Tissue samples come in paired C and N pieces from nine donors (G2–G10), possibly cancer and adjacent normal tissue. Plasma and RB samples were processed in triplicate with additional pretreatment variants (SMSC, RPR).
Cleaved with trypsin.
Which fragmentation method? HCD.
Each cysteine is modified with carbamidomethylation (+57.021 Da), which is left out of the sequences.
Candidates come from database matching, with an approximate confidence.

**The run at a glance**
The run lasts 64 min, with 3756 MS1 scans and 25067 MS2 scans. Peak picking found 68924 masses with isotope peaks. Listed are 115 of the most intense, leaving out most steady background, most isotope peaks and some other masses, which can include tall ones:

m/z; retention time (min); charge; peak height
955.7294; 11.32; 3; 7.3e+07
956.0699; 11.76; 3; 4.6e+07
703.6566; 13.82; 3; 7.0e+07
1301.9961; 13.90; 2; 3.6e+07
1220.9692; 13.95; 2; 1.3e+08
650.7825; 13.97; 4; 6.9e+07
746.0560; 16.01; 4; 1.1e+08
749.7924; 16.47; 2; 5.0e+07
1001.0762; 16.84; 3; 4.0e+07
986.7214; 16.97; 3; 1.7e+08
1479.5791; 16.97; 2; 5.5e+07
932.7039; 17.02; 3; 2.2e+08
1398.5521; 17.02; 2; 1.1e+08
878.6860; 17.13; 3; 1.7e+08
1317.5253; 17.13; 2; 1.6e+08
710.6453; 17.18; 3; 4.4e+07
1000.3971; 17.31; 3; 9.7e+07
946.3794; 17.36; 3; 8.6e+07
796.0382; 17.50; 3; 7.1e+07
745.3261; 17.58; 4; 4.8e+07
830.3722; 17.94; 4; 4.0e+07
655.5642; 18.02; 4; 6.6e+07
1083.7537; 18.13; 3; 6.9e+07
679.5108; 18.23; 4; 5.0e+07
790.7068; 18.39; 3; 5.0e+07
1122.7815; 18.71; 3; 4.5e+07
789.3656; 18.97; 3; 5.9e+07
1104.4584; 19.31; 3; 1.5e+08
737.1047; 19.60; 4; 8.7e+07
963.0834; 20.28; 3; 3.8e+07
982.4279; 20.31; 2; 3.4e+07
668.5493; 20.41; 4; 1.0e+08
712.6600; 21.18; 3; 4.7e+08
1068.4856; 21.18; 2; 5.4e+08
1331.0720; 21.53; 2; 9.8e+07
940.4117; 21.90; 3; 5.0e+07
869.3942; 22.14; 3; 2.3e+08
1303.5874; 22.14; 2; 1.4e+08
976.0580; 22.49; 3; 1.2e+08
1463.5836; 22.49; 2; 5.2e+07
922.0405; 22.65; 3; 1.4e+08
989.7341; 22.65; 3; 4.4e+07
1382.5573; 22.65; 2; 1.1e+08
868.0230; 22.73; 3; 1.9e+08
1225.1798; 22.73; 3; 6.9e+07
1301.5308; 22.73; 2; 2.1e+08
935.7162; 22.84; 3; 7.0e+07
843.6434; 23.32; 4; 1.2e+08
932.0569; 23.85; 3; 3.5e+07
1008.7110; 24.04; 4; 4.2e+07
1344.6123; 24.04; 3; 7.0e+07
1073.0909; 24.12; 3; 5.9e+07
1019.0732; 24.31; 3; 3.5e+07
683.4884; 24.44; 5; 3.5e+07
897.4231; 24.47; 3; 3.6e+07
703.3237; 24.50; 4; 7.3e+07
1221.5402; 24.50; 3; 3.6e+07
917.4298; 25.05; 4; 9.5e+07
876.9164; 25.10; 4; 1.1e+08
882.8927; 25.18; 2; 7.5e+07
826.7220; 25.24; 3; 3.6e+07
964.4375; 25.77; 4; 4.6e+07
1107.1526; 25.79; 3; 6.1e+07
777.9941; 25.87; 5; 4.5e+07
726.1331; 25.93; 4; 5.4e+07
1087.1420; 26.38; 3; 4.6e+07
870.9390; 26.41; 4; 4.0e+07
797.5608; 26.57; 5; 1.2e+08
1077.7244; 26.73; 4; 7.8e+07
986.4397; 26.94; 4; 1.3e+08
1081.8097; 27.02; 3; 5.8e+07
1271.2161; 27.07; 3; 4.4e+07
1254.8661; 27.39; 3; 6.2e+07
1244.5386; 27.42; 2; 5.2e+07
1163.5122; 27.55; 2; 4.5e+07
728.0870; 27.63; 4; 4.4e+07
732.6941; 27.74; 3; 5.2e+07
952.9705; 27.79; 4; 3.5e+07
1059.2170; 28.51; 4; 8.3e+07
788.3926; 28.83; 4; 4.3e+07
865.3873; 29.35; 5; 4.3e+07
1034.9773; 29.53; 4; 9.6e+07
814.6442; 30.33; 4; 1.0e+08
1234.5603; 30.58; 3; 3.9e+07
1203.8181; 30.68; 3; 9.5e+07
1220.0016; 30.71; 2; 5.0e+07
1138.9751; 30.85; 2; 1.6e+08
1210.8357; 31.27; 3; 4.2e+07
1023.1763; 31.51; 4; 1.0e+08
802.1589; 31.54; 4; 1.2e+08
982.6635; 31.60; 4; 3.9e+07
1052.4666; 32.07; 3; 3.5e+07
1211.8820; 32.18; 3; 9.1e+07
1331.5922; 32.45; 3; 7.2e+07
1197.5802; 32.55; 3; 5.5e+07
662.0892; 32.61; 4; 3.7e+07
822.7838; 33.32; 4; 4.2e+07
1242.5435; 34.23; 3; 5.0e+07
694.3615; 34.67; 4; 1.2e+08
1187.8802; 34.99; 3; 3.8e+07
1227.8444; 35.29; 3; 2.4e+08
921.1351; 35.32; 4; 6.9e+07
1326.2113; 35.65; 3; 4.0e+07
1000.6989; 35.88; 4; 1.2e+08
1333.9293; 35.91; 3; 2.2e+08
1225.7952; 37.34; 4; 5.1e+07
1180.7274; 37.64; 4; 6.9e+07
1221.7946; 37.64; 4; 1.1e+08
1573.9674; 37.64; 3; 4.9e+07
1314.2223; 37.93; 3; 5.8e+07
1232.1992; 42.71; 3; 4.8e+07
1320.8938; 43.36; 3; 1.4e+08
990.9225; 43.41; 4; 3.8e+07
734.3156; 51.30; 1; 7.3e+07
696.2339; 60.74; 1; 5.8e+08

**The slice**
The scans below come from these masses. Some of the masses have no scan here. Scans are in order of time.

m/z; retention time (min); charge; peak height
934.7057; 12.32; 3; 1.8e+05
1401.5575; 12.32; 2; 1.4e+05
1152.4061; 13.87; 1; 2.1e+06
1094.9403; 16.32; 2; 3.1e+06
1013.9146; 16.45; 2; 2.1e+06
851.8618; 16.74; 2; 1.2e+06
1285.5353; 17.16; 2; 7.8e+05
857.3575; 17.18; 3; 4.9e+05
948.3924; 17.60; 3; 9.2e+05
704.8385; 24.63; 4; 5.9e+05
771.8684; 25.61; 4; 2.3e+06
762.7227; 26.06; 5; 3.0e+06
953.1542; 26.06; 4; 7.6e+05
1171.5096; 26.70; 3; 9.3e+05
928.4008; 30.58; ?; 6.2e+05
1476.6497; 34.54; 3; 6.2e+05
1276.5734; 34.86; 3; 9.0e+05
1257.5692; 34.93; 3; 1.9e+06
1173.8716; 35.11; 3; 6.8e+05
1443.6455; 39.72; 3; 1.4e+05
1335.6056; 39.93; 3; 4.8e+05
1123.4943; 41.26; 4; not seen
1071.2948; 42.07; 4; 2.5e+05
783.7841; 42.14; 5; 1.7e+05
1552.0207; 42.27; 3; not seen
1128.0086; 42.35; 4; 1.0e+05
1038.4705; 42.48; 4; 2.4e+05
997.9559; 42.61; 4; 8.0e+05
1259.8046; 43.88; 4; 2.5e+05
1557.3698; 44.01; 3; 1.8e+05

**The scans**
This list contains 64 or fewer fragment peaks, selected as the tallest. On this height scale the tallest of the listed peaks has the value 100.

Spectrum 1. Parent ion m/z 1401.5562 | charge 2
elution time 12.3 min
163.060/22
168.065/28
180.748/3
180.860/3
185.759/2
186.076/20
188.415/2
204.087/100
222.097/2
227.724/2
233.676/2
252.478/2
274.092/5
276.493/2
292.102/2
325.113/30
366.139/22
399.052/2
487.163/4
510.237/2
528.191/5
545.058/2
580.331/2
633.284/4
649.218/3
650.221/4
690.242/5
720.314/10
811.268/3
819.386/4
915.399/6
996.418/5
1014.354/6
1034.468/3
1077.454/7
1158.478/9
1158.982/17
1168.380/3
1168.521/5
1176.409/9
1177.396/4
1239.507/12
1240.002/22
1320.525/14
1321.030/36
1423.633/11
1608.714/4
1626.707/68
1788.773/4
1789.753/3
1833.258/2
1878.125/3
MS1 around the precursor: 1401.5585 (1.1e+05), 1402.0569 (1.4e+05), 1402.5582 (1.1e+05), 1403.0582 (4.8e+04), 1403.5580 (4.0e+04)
Candidate peptides:
1. TSNSSQVSNEQDK with an N-glycan of about 1378 Da, composition not settled (highly likely, 90%)
Fragment annotation:
HexNAc-2H2O 168.065
HexNAc-H2O 186.076
HexNAc 204.087
HexHexNAc 366.139
Hex2HexNAc 528.191
y5 633.284
y6 720.314
y7 819.386
Y2(2+) 915.399
Y3(2+) 996.418
y9 1034.468
Y4(2+) 1077.454
Y5(2+) 1158.478
Y5(2+) isotope 1158.982
Y0 1423.633
Y1 1626.707

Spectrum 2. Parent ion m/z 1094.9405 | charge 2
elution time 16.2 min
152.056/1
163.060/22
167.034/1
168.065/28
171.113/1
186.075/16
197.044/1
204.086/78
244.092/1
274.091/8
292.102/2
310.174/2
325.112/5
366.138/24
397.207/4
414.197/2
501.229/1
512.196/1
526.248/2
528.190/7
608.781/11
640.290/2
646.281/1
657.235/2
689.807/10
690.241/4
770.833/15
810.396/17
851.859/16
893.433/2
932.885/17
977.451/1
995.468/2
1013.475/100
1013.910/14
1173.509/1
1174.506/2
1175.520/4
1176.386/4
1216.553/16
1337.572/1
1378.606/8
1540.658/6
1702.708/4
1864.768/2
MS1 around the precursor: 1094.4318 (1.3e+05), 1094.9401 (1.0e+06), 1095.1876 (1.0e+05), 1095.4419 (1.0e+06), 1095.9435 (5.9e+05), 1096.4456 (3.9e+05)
Candidate peptides:
1. GINESYK carrying about 1378 Da of N-glycan of unsettled composition (highly likely, 90%)
Fragment annotation:
HexNAc-2H2O 168.065
b2 171.113
HexNAc-H2O 186.075
HexNAc 204.086
internal-NE 244.092
y2 310.174
HexHexNAc 366.138
y3 397.207
b4 414.197
b5 501.229
y4 526.248
Hex2HexNAc 528.190
Y2(2+) 608.781
y5 640.290
b6-H2O 646.281
Y3(2+) 689.807
Y4(2+) 770.833
Y0 810.396
Y5(2+) 851.859
Y1 1013.475
Y2 1216.553
Y3 1378.606
Y4 1540.658
Y5 1702.708

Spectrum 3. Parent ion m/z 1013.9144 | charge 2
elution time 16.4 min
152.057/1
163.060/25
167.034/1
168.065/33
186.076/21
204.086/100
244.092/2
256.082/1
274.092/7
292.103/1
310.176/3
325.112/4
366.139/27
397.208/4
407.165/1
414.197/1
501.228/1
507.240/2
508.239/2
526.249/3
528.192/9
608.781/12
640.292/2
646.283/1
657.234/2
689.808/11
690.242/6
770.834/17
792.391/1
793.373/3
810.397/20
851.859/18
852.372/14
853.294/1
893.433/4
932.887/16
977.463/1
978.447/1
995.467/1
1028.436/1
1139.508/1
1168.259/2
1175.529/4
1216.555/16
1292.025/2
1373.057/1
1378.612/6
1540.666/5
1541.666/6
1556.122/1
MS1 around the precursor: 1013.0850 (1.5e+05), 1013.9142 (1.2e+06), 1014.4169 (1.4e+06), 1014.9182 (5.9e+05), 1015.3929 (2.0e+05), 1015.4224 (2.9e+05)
Candidate peptides:
1. GINESYK with an N-glycan of about 1216 Da, composition not settled (highly likely, 90%)
Fragment annotation:
HexNAc-2H2O 168.065
HexNAc-H2O 186.076
HexNAc 204.086
internal-NE 244.092
y2 310.176
HexHexNAc 366.139
y3 397.208
b4 414.197
b5 501.228
Y1(2+) 507.240
y4-H2O 508.239
y4 526.249
Hex2HexNAc 528.192
Y2(2+) 608.781
y5 640.292
b6-H2O 646.283
Y3(2+) 689.808
Y4(2+) 770.834
Y0 810.397
Y5(2+) 851.859
Y2 1216.555
Y3 1378.612
Y4 1540.666
Y4 isotope 1541.666

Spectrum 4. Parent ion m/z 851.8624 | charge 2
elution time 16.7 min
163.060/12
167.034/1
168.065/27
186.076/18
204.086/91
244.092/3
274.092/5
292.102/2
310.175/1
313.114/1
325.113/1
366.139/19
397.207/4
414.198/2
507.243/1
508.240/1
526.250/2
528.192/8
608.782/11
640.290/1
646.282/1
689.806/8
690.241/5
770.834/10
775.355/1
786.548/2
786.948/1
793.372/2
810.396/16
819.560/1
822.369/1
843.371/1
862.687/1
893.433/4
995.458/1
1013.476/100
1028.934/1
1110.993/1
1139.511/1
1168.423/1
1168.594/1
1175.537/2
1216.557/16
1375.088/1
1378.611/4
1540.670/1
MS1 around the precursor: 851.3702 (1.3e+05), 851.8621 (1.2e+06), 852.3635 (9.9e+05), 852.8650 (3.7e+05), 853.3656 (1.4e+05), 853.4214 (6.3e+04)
Candidate peptides:
1. GINESYK plus an N-glycan near 892 Da; its composition is open (highly likely, 90%)
Fragment annotation:
HexNAc-2H2O 168.065
HexNAc-H2O 186.076
HexNAc 204.086
internal-NE 244.092
y2 310.175
HexHexNAc 366.139
y3 397.207
b4 414.198
Y1(2+) 507.243
y4-H2O 508.240
y4 526.250
Hex2HexNAc 528.192
Y2(2+) 608.782
y5 640.290
b6-H2O 646.282
Y3(2+) 689.806
Y4(2+) 770.834
Y0 810.396
Y1 1013.476
Y2 1216.557
Y3 1378.611
Y4 1540.670

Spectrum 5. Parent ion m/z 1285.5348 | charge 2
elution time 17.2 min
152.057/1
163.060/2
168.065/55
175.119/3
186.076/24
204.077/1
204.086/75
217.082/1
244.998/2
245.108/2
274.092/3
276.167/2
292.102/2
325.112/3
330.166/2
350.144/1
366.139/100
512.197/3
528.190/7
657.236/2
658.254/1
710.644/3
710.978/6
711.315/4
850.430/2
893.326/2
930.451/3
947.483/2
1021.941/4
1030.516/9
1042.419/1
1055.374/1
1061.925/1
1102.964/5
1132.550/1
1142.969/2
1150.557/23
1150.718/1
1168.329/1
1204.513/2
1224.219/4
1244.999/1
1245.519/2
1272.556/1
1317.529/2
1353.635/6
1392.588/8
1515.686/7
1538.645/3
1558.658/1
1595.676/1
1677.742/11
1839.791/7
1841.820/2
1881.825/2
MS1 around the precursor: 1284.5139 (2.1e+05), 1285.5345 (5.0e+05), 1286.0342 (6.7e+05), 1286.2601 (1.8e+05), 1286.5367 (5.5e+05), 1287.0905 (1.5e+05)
Candidate peptides:
1. SELVNETR carrying about 1623 Da of N-glycan of unsettled composition (highly likely, 90%)
Fragment annotation:
HexNAc-2H2O 168.065
y1 175.119
HexNAc-H2O 186.076
HexNAc 204.086
b2 217.082
y2 276.167
b3 330.166
HexHexNAc 366.139
Hex2HexNAc 528.190
Y0 947.483
Y1 1150.557
Y2 1353.635
Y3 1515.686
Y4 1677.742
Y5 1839.791

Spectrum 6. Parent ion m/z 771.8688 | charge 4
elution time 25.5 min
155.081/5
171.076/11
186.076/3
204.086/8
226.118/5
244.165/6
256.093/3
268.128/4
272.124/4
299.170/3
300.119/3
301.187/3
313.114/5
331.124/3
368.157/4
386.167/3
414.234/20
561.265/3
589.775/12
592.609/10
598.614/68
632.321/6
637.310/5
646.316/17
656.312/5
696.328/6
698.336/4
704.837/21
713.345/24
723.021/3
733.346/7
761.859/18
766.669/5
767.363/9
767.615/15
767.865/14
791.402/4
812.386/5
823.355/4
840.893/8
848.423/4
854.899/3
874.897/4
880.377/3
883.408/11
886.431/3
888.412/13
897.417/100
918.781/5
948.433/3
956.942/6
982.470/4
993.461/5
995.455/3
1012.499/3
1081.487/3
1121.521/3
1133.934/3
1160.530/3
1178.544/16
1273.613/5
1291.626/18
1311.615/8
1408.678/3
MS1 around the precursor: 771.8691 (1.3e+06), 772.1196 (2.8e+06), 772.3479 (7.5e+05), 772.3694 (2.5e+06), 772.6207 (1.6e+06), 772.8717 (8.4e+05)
Candidate peptides:
1. GDTGPP(ox)GPQGLQGLP(ox)GTGGPP(ox)GENGKP(ox)GEP(ox)GPK (more likely than not, 65%)
Fragment annotation:
internal-GP 155.081
internal-P(ox)G 171.076
internal-PQ 226.118
y2 244.165
b3-H2O 256.093
internal-GPP(ox) 268.128
internal-P(ox)GT 272.124
internal-QGL 299.170
internal-P(ox)GE 300.119
y3 301.187
b4-H2O 313.114
b4 331.124
internal-P(ox)GTGG 386.167
y4 414.234
y19(3+) 598.614
y13(2+) 656.312
y14(2+) 704.837
y7 713.345
y15(2+) 733.346
y16(2+) 761.859
p-H2O(4+) 767.363
p-NH3(4+) 767.615
p-NH3(4+) isotope 767.865
y17(2+) 812.386
b9 823.355
y18(2+) 840.893
b10 880.377
y28(3+) 886.431
y19-H2O(2+) 888.412
y19(2+) 897.417
y29(3+) 918.781
y21(2+) 982.470
b11 993.461
y10 1012.499
b12 1121.521
b13-H2O 1160.530
b13 1178.544
b14-H2O 1273.613
b14 1291.626
y13 1311.615
y14 1408.678

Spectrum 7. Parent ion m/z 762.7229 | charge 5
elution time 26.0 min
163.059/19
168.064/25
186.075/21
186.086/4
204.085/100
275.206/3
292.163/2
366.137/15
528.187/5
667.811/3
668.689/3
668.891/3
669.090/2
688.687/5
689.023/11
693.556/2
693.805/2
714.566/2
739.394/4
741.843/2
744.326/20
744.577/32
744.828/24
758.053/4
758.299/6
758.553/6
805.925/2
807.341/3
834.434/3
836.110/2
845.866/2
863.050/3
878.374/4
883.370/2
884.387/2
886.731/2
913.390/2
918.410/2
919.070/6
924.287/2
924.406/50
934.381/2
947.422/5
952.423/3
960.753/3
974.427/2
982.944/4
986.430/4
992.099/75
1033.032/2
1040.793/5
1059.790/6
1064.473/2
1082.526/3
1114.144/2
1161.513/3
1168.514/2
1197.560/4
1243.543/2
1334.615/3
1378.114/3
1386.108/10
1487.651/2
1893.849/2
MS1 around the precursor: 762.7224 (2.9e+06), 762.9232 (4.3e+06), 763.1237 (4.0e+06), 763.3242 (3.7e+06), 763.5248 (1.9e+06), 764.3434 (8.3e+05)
Candidate peptides:
1. N(HexNAc2Hex3Fuc1)ATYGHYAPGEEFHDVEDAETYKK (highly likely, 90%)
Fragment annotation:
HexNAc-2H2O 168.064
HexNAc-H2O 186.075
b2 186.086
HexNAc 204.085
y2 275.206
internal-YK 292.163
HexHexNAc 366.137
Hex2HexNAc 528.187
y11(2+) 667.811
Y3(5+) 668.689
Y3(5+) isotope 668.891
Y3(5+) 2nd isotope 669.090
Y0(4+) 693.556
Y0(4+) isotope 693.805
y6 739.394
Y1(4+) 744.326
Y1(4+) isotope 744.577
Y1(4+) 2nd isotope 744.828
b7 807.341
b8 878.374
Y0(3+) 924.406
y16(2+) 947.422
y17-NH3(2+) 974.427
y17(2+) 982.944
Y1(3+) 992.099
Y1+Fuc(3+) 1040.793
Y2(3+) 1059.790
y18(2+) 1064.473
y9 1082.526
y10 1197.560
y11 1334.615
Y0(2+) 1386.108
Y1(2+) 1487.651
y16 1893.849

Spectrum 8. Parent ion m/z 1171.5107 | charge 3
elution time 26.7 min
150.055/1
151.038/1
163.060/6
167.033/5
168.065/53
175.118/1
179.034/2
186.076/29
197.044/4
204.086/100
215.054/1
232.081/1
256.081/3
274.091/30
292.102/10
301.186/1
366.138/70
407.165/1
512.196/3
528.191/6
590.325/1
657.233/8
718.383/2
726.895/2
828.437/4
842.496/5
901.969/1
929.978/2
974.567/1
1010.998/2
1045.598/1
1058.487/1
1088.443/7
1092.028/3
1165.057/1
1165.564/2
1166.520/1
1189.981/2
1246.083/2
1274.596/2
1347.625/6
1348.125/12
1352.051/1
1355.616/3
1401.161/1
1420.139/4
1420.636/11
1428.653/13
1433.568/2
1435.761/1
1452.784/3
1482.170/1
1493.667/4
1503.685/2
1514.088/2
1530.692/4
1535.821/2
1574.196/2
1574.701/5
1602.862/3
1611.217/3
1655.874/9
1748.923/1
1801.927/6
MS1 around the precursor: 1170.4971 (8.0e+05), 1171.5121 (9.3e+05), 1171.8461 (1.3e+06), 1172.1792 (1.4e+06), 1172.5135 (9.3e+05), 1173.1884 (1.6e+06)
Candidate peptides:
1. GVHN(HexNAc4Hex5Fuc1NeuAc1)ASLALSASIGR (highly likely, 90%)
Fragment annotation:
HexNAc-2H2O 168.065
y1 175.118
HexNAc-H2O 186.076
HexNAc 204.086
NeuAc-H2O 274.091
NeuAc 292.102
HexHexNAc 366.138
HexHexNAcFuc 512.196
Hex2HexNAc 528.191
y6 590.325
HexHexNAcNeuAc 657.233
Y0(2+) 726.895
Y1(2+) 828.437
Y2(2+) 929.978
y10 974.567
Y3(2+) 1010.998
y11 1045.598
Y4(2+) 1092.028
Y0 1452.784
Y1 1655.874
Y1+Fuc 1801.927

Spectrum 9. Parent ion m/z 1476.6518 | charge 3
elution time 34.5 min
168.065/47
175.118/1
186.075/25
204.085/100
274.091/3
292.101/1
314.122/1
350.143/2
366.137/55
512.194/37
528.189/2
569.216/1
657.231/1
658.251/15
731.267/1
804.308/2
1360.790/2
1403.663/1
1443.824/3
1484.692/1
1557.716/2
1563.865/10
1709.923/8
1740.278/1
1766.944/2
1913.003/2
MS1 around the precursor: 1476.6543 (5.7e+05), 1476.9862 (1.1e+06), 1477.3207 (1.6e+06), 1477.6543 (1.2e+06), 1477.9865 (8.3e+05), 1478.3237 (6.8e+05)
Candidate peptides: no peptide assigned

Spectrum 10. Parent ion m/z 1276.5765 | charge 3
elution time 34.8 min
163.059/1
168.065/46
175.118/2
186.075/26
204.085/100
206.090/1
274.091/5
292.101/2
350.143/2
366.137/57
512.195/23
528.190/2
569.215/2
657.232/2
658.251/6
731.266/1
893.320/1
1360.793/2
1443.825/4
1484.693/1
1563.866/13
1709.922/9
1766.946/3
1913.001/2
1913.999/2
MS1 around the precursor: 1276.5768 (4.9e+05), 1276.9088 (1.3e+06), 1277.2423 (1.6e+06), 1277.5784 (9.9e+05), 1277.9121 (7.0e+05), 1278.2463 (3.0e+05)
Candidate peptides: unidentified

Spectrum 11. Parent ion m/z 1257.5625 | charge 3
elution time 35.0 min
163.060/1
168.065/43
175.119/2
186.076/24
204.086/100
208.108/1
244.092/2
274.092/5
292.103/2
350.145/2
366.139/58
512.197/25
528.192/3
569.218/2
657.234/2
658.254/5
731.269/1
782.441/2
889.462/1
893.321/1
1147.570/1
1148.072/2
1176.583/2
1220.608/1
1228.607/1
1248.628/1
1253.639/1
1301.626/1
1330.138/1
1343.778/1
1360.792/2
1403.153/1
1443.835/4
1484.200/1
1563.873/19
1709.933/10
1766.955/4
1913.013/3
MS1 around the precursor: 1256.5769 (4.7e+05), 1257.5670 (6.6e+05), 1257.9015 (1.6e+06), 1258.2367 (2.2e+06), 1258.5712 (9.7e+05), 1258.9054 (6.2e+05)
Candidate peptides: no reliable match

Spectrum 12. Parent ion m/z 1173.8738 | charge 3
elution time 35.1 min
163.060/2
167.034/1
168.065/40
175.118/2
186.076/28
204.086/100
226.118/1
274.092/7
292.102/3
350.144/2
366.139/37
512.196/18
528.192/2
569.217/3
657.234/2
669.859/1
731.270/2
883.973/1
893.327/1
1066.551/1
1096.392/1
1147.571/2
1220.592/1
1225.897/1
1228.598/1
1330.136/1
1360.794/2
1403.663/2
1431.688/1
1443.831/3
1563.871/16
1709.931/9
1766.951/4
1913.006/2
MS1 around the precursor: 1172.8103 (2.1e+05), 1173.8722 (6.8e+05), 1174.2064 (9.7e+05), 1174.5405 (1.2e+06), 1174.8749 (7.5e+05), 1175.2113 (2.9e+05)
Candidate peptides: no peptide assigned

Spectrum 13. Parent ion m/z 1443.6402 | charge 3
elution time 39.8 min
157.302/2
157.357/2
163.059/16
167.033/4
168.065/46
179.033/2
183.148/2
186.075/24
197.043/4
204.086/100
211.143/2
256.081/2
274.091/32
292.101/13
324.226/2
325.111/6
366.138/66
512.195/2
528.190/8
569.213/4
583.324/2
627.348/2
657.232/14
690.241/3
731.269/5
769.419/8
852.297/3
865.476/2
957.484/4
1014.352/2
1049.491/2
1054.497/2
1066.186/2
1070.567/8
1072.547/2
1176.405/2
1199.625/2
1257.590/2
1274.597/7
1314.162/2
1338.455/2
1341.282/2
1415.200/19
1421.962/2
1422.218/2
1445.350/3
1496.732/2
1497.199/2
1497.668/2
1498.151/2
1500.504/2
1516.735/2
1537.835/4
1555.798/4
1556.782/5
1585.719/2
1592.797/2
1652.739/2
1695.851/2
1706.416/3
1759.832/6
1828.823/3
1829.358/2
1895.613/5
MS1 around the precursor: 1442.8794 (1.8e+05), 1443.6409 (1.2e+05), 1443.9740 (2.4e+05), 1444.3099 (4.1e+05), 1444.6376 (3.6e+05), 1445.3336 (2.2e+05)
Candidate peptides: not identified

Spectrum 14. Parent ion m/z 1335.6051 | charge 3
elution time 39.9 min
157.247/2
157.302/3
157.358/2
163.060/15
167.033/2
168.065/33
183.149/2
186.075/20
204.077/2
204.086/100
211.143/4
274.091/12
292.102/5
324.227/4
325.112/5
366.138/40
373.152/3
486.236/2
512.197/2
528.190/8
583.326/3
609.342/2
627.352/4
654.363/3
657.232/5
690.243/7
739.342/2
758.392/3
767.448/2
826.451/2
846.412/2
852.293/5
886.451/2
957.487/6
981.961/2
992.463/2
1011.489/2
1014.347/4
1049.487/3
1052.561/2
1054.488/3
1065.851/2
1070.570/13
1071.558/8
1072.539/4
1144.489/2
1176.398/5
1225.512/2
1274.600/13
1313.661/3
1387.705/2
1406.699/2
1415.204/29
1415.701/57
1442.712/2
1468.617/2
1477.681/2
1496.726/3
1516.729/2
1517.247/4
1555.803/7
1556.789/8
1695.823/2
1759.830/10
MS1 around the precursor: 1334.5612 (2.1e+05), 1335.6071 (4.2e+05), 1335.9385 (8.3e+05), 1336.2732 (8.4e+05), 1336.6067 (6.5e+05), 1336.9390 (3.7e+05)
Candidate peptides:
1. MATPLLMQALPM(ox)GALPQGPMQNATK with an N-glycan of about 1378 Da, composition not settled (highly likely, 90%)
Fragment annotation:
HexNAc-2H2O 168.065
internal-PL-CO 183.149
HexNAc-H2O 186.075
HexNAc 204.086
internal-PL 211.143
internal-PLL 324.227
HexHexNAc 366.138
internal-PM(ox)GA 373.152
internal-PM(ox)GAL 486.236
Hex2HexNAc 528.190
internal-PLLMQ 583.326
b6-H2O 609.342
b6 627.352
internal-PLLMQA 654.363
b7 758.392
y8 846.412
b8 886.451
b9 957.487
Y2(3+) 1011.489
b10-H2O 1052.561
y10-NH3 1054.488
b10 1070.570
Y0(2+) 1313.661
Y1(2+) 1415.204
Y1(2+) isotope 1415.701
b14 1442.712
Y2(2+) 1516.729
b15 1555.803
Y5(2+) 1759.830

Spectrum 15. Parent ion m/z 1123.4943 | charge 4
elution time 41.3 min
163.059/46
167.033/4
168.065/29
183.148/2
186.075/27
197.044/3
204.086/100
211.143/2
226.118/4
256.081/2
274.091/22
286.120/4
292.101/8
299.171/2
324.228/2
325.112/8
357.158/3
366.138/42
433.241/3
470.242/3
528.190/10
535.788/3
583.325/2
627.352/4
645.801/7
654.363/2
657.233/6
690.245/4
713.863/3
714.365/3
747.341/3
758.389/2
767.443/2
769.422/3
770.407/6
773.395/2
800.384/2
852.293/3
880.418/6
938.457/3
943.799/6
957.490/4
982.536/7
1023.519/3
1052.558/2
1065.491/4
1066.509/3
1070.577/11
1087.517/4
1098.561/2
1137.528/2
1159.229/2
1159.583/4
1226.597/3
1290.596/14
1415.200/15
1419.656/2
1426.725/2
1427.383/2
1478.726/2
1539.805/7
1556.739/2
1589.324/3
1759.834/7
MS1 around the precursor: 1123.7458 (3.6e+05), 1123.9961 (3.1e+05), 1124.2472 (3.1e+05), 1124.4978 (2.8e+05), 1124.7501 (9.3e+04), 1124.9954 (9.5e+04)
Candidate peptides:
1. MATPLLMQALPMGALPQGPM(ox)QNATK carrying about 1865 Da of N-glycan of unsettled composition (highly likely, 90%)
Fragment annotation:
HexNAc-2H2O 168.065
internal-PL-CO 183.148
HexNAc-H2O 186.075
HexNAc 204.086
internal-PL 211.143
internal-PQ 226.118
b3-H2O 286.120
internal-PLL 324.228
internal-PMGA 357.158
HexHexNAc 366.138
y4 433.241
internal-PMGAL 470.242
Hex2HexNAc 528.190
internal-PLLMQ 583.325
b6 627.352
internal-PLLMQA 654.363
b7 758.389
Y5(4+) 880.418
Y1(3+) 943.799
b9 957.490
y10-CH4SO 1023.519
b10-H2O 1052.558
b10 1070.577
y10 1087.517
Y1(2+) 1415.200
b14 1426.725
b15 1539.805
y15 1556.739
Y5(2+) 1759.834

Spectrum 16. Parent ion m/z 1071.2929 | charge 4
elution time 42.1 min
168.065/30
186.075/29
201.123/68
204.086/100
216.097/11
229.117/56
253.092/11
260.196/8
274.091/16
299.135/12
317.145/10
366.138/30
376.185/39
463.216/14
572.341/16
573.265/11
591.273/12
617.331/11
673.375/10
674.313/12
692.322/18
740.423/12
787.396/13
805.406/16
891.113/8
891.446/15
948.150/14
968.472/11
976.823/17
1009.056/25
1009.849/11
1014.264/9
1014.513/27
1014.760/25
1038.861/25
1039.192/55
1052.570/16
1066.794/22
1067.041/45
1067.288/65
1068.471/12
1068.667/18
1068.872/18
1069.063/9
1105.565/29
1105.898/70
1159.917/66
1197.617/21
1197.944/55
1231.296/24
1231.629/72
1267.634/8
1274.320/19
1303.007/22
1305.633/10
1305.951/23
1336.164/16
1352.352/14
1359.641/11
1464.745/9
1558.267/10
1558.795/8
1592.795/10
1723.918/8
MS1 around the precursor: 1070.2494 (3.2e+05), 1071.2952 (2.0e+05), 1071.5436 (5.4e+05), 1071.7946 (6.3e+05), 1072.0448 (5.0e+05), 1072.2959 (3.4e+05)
Candidate peptides:
1. DLFSQTLYTVSVSAVHDEGESPPVTAQETTRPVPAPTNLK (highly likely, 90%)
Fragment annotation:
a2 201.123
internal-SQ 216.097
b2 229.117
internal-HD 253.092
y2 260.196
internal-SQT-H2O 299.135
internal-SQT 317.145
b3 376.185
b4 463.216
y5 572.341
b5-H2O 573.265
b5 591.273
b6-H2O 674.313
b6 692.322
y7 740.423
b7-H2O 787.396
b7 805.406
y25(3+) 891.113
y25(3+) isotope 891.446
b8 968.472
y28(3+) 976.823
y19(2+) 1009.056
y29(3+) 1009.849
y38(4+) 1014.264
y38(4+) isotope 1014.513
y38(4+) 2nd isotope 1014.760
y30(3+) 1038.861
y30(3+) isotope 1039.192
y20(2+) 1052.570
p-H2O(4+) 1066.794
p-NH3(4+) 1067.041
p-NH3(4+) isotope 1067.288
y32(3+) 1105.565
y32(3+) isotope 1105.898
y33(3+) 1159.917
y34(3+) 1197.617
y34(3+) isotope 1197.944
y35(3+) 1231.296
y35(3+) isotope 1231.629
y24(2+) 1267.634
y37(3+) 1303.007
y25(2+) 1336.164
y28(2+) 1464.745
y16 1723.918

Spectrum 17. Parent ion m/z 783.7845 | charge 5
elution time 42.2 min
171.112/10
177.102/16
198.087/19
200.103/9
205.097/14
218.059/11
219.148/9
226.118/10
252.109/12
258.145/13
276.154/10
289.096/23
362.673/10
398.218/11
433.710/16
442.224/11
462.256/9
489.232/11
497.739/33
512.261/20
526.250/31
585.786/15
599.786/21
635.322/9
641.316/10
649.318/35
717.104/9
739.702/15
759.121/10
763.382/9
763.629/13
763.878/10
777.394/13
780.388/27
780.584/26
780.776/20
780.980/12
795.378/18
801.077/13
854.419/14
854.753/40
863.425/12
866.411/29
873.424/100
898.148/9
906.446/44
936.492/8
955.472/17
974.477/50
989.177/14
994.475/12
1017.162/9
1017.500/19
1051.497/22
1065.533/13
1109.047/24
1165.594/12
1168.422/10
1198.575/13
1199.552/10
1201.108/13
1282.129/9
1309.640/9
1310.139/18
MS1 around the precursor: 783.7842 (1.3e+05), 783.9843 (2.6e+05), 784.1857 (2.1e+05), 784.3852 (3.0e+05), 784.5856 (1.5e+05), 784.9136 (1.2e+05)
Candidate peptides:
1. FLHNPDAAQGFVGCALSSTIQRFYKNEGGTWSVEK (almost certain, 99%)
Fragment annotation:
internal-GF-CO 177.102
internal-AQ 200.103
internal-GF 205.097
internal-GC 218.059
internal-HN 252.109
y2-H2O 258.145
y2 276.154
internal-GCA 289.096
b6(2+) 362.673
b3 398.218
b8(2+) 433.710
y4 462.256
b9-NH3(2+) 489.232
b9(2+) 497.739
b4 512.261
b10(2+) 526.250
b11(2+) 599.786
b12(2+) 649.318
y19(3+) 739.702
y20(3+) 777.394
b7 795.378
y21(3+) 801.077
y22(3+) 854.419
y22(3+) isotope 854.753
y8 863.425
b8 866.411
y23(3+) 873.424
y24(3+) 906.446
y25(3+) 955.472
y26(3+) 974.477
b9 994.475
y27(3+) 1017.162
y27(3+) isotope 1017.500
b10 1051.497
y18(2+) 1065.533
y19(2+) 1109.047
y20(2+) 1165.594
y21(2+) 1201.108
y23(2+) 1309.640
y23(2+) isotope 1310.139

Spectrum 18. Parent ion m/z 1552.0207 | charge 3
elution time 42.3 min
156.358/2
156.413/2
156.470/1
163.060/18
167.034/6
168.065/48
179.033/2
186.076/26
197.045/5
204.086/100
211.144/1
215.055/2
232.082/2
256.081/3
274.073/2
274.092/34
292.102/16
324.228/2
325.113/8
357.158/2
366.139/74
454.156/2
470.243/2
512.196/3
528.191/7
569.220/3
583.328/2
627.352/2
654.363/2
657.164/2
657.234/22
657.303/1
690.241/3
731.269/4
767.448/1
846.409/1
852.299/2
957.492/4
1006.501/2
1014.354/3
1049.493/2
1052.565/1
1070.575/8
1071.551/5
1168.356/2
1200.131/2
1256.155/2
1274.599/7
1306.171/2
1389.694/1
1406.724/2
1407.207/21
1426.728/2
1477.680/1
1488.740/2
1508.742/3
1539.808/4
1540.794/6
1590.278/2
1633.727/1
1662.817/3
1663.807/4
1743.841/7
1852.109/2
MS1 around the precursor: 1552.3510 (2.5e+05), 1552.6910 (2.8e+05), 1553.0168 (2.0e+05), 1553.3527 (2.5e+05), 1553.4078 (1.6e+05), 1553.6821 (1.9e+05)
Candidate peptides:
1. MATPLLMQALPMGALPQGPMQNATK carrying about 2044 Da of N-glycan of unsettled composition (highly likely, 90%)
Fragment annotation:
HexNAc-2H2O 168.065
HexNAc-H2O 186.076
HexNAc 204.086
internal-PL 211.144
NeuAc-H2O 274.092
NeuAc 292.102
internal-PLL 324.228
internal-PMQ 357.158
HexHexNAc 366.139
internal-PMGAL 470.243
HexHexNAcFuc 512.196
Hex2HexNAc 528.191
internal-PLLMQ 583.328
b6 627.352
internal-PLLMQA 654.363
HexHexNAcNeuAc 657.234
y8 846.409
b9 957.492
b10-H2O 1052.565
b10 1070.575
Y1(2+) 1407.207
b14 1426.728
Y2(2+) 1508.742
b15 1539.808

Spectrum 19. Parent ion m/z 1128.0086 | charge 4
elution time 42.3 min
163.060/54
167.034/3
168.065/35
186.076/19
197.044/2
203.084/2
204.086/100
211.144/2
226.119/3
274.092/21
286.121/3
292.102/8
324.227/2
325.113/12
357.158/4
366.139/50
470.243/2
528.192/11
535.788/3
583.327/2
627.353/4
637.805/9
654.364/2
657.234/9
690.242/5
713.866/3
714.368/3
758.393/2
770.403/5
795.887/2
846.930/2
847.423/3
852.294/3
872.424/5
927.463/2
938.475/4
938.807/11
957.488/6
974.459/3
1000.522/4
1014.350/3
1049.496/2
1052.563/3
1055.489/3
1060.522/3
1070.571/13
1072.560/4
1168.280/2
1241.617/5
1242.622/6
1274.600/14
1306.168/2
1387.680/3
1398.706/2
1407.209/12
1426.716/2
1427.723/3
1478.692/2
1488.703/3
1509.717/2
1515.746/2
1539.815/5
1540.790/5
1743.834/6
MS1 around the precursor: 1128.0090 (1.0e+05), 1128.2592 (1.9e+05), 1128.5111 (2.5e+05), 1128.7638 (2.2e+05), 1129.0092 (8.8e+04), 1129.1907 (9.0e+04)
Candidate peptides: unidentified

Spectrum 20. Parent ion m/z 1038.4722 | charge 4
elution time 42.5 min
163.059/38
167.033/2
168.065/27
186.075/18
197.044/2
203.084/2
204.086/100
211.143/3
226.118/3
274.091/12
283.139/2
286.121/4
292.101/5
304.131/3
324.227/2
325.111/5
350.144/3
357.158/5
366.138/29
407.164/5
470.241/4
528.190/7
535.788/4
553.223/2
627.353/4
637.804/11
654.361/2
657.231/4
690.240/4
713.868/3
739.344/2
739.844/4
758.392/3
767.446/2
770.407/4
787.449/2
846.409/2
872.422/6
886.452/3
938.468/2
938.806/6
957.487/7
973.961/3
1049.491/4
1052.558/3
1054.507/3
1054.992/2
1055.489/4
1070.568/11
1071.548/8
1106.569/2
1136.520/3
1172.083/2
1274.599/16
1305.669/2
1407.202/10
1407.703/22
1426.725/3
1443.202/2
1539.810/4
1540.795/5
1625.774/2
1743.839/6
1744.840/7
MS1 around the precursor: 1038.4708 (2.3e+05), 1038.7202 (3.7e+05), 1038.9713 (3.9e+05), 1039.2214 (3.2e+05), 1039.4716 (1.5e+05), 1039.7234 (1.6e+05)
Candidate peptides: no reliable match

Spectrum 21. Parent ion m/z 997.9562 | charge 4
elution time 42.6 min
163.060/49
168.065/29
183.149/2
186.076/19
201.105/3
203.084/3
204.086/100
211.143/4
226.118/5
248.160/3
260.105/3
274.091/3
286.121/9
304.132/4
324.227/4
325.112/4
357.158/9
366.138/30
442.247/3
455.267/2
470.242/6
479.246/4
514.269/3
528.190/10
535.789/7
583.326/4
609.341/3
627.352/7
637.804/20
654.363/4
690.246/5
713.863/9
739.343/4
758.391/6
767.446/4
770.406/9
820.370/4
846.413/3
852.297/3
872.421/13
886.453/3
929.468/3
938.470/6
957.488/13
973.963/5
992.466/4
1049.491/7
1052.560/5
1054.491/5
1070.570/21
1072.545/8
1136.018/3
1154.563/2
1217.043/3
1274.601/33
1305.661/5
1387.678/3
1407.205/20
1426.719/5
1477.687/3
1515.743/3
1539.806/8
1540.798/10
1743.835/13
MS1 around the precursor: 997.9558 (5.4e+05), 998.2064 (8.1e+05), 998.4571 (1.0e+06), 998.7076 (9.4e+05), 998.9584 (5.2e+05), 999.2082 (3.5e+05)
Candidate peptides: no confident match

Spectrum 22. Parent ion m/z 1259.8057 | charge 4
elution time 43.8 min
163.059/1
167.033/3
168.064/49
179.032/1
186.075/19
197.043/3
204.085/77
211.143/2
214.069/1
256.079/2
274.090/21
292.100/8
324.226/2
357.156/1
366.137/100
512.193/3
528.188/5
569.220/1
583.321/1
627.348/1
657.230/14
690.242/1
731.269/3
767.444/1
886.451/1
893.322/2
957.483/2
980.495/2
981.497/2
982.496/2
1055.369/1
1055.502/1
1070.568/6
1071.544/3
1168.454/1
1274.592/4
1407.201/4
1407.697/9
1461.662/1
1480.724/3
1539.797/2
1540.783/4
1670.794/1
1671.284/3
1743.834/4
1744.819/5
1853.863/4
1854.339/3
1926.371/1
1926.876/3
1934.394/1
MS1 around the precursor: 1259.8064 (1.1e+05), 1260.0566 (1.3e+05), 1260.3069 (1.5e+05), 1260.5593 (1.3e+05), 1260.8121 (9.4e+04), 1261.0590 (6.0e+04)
Candidate peptides:
1. MATPLLMQALPMGALPQGPMQN(HexNAc5Hex6Fuc1NeuAc1)ATK as its M+1 isotope (highly likely, 90%)
Fragment annotation:
HexNAc-2H2O 168.064
HexNAc-H2O 186.075
HexNAc 204.085
internal-PL 211.143
NeuAc-H2O 274.090
NeuAc 292.100
internal-PLL 324.226
internal-PMQ 357.156
HexHexNAc 366.137
HexHexNAcFuc 512.193
Hex2HexNAc 528.188
internal-PLLMQ 583.321
b6 627.348
HexHexNAcNeuAc 657.230
b8 886.451
b9 957.483
b10 1070.568
y10 1071.544
Y1(2+) 1407.201
Y1(2+) isotope 1407.697
b15 1539.797
y15 1540.783
Y4(2+) 1670.794
Y4(2+) isotope 1671.284

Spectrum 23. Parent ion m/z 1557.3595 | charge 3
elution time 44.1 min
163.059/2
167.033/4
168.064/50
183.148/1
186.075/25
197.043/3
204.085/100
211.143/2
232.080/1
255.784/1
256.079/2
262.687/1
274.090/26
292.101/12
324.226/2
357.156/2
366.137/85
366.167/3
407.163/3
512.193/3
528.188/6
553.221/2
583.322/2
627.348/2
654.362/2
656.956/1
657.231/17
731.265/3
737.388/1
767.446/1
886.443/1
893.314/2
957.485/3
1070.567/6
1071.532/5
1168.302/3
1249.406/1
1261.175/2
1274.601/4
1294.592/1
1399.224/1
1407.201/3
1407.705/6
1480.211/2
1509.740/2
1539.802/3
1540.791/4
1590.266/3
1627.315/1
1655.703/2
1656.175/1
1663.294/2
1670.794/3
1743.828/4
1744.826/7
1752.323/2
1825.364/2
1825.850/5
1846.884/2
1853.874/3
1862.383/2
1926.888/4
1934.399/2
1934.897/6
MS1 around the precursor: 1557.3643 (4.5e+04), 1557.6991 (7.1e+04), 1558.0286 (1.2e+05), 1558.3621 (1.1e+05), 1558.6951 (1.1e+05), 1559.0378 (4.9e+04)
Candidate peptides:
1. MATPLLMQALPMGALPQGPMQN(HexNAc4Hex5Fuc1NeuAc1)ATK (highly likely, 90%)
Fragment annotation:
HexNAc-2H2O 168.064
internal-PL-CO 183.148
HexNAc-H2O 186.075
HexNAc 204.085
internal-PL 211.143
NeuAc-H2O 274.090
NeuAc 292.101
internal-PLL 324.226
internal-PMQ 357.156
HexHexNAc 366.137
HexHexNAcFuc 512.193
Hex2HexNAc 528.188
internal-PLLMQ 583.322
b6 627.348
internal-PLLMQA 654.362
HexHexNAcNeuAc 657.231
b8 886.443
b9 957.485
b10 1070.567
y10 1071.532
Y1(2+) 1407.201
Y1(2+) isotope 1407.705
Y1+Fuc(2+) 1480.211
b15 1539.802
Y4(2+) 1670.794

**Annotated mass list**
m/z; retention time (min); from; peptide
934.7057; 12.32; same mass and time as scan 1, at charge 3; TSNSSQVSNEQDK plus an N-glycan near 1378 Da; its composition is open
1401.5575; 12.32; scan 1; TSNSSQVSNEQDK with an N-glycan of about 1378 Da, composition not settled
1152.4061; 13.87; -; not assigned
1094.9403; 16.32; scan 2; GINESYK plus an N-glycan near 1378 Da; its composition is open
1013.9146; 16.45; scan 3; GINESYK with an N-glycan of about 1216 Da, composition not settled
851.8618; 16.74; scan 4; GINESYK, glycosylated (about 892 Da of glycan, composition uncertain)
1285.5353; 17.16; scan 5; SELVNETR plus an N-glycan near 1623 Da; its composition is open
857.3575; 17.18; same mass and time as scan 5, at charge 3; SELVNETR, glycosylated (about 1623 Da of glycan, composition uncertain)
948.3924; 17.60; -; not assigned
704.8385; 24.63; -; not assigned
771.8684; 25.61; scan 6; GDTGPP(ox)GPQGLQGLP(ox)GTGGPP(ox)GENGKP(ox)GEP(ox)GPK (uncertain)
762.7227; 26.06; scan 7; N(HexNAc2Hex3Fuc1)ATYGHYAPGEEFHDVEDAETYKK
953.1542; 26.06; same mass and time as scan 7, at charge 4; N(HexNAc2Hex3Fuc1)ATYGHYAPGEEFHDVEDAETYKK
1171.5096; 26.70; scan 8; GVHN(HexNAc4Hex5Fuc1NeuAc1)ASLALSASIGR
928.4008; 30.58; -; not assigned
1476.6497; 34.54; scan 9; not assigned
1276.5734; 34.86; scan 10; not assigned
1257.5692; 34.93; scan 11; not assigned
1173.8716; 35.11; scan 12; not assigned
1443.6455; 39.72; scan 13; not assigned
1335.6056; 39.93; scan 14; MATPLLMQALPM(ox)GALPQGPMQNATK plus an N-glycan near 1378 Da; its composition is open
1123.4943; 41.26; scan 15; MATPLLMQALPMGALPQGPM(ox)QNATK with an N-glycan of about 1865 Da, composition not settled
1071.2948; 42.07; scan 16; DLFSQTLYTVSVSAVHDEGESPPVTAQETTRPVPAPTNLK
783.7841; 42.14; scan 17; FLHNPDAAQGFVGCALSSTIQRFYKNEGGTWSVEK
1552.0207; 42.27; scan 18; MATPLLMQALPMGALPQGPMQNATK with an N-glycan of about 2044 Da, composition not settled
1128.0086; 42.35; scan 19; not assigned
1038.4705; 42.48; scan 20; not assigned
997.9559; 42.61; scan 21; not assigned
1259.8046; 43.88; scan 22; MATPLLMQALPMGALPQGPMQN(HexNAc5Hex6Fuc1NeuAc1)ATK as its M+1 isotope
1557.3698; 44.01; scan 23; MATPLLMQALPMGALPQGPMQN(HexNAc4Hex5Fuc1NeuAc1)ATK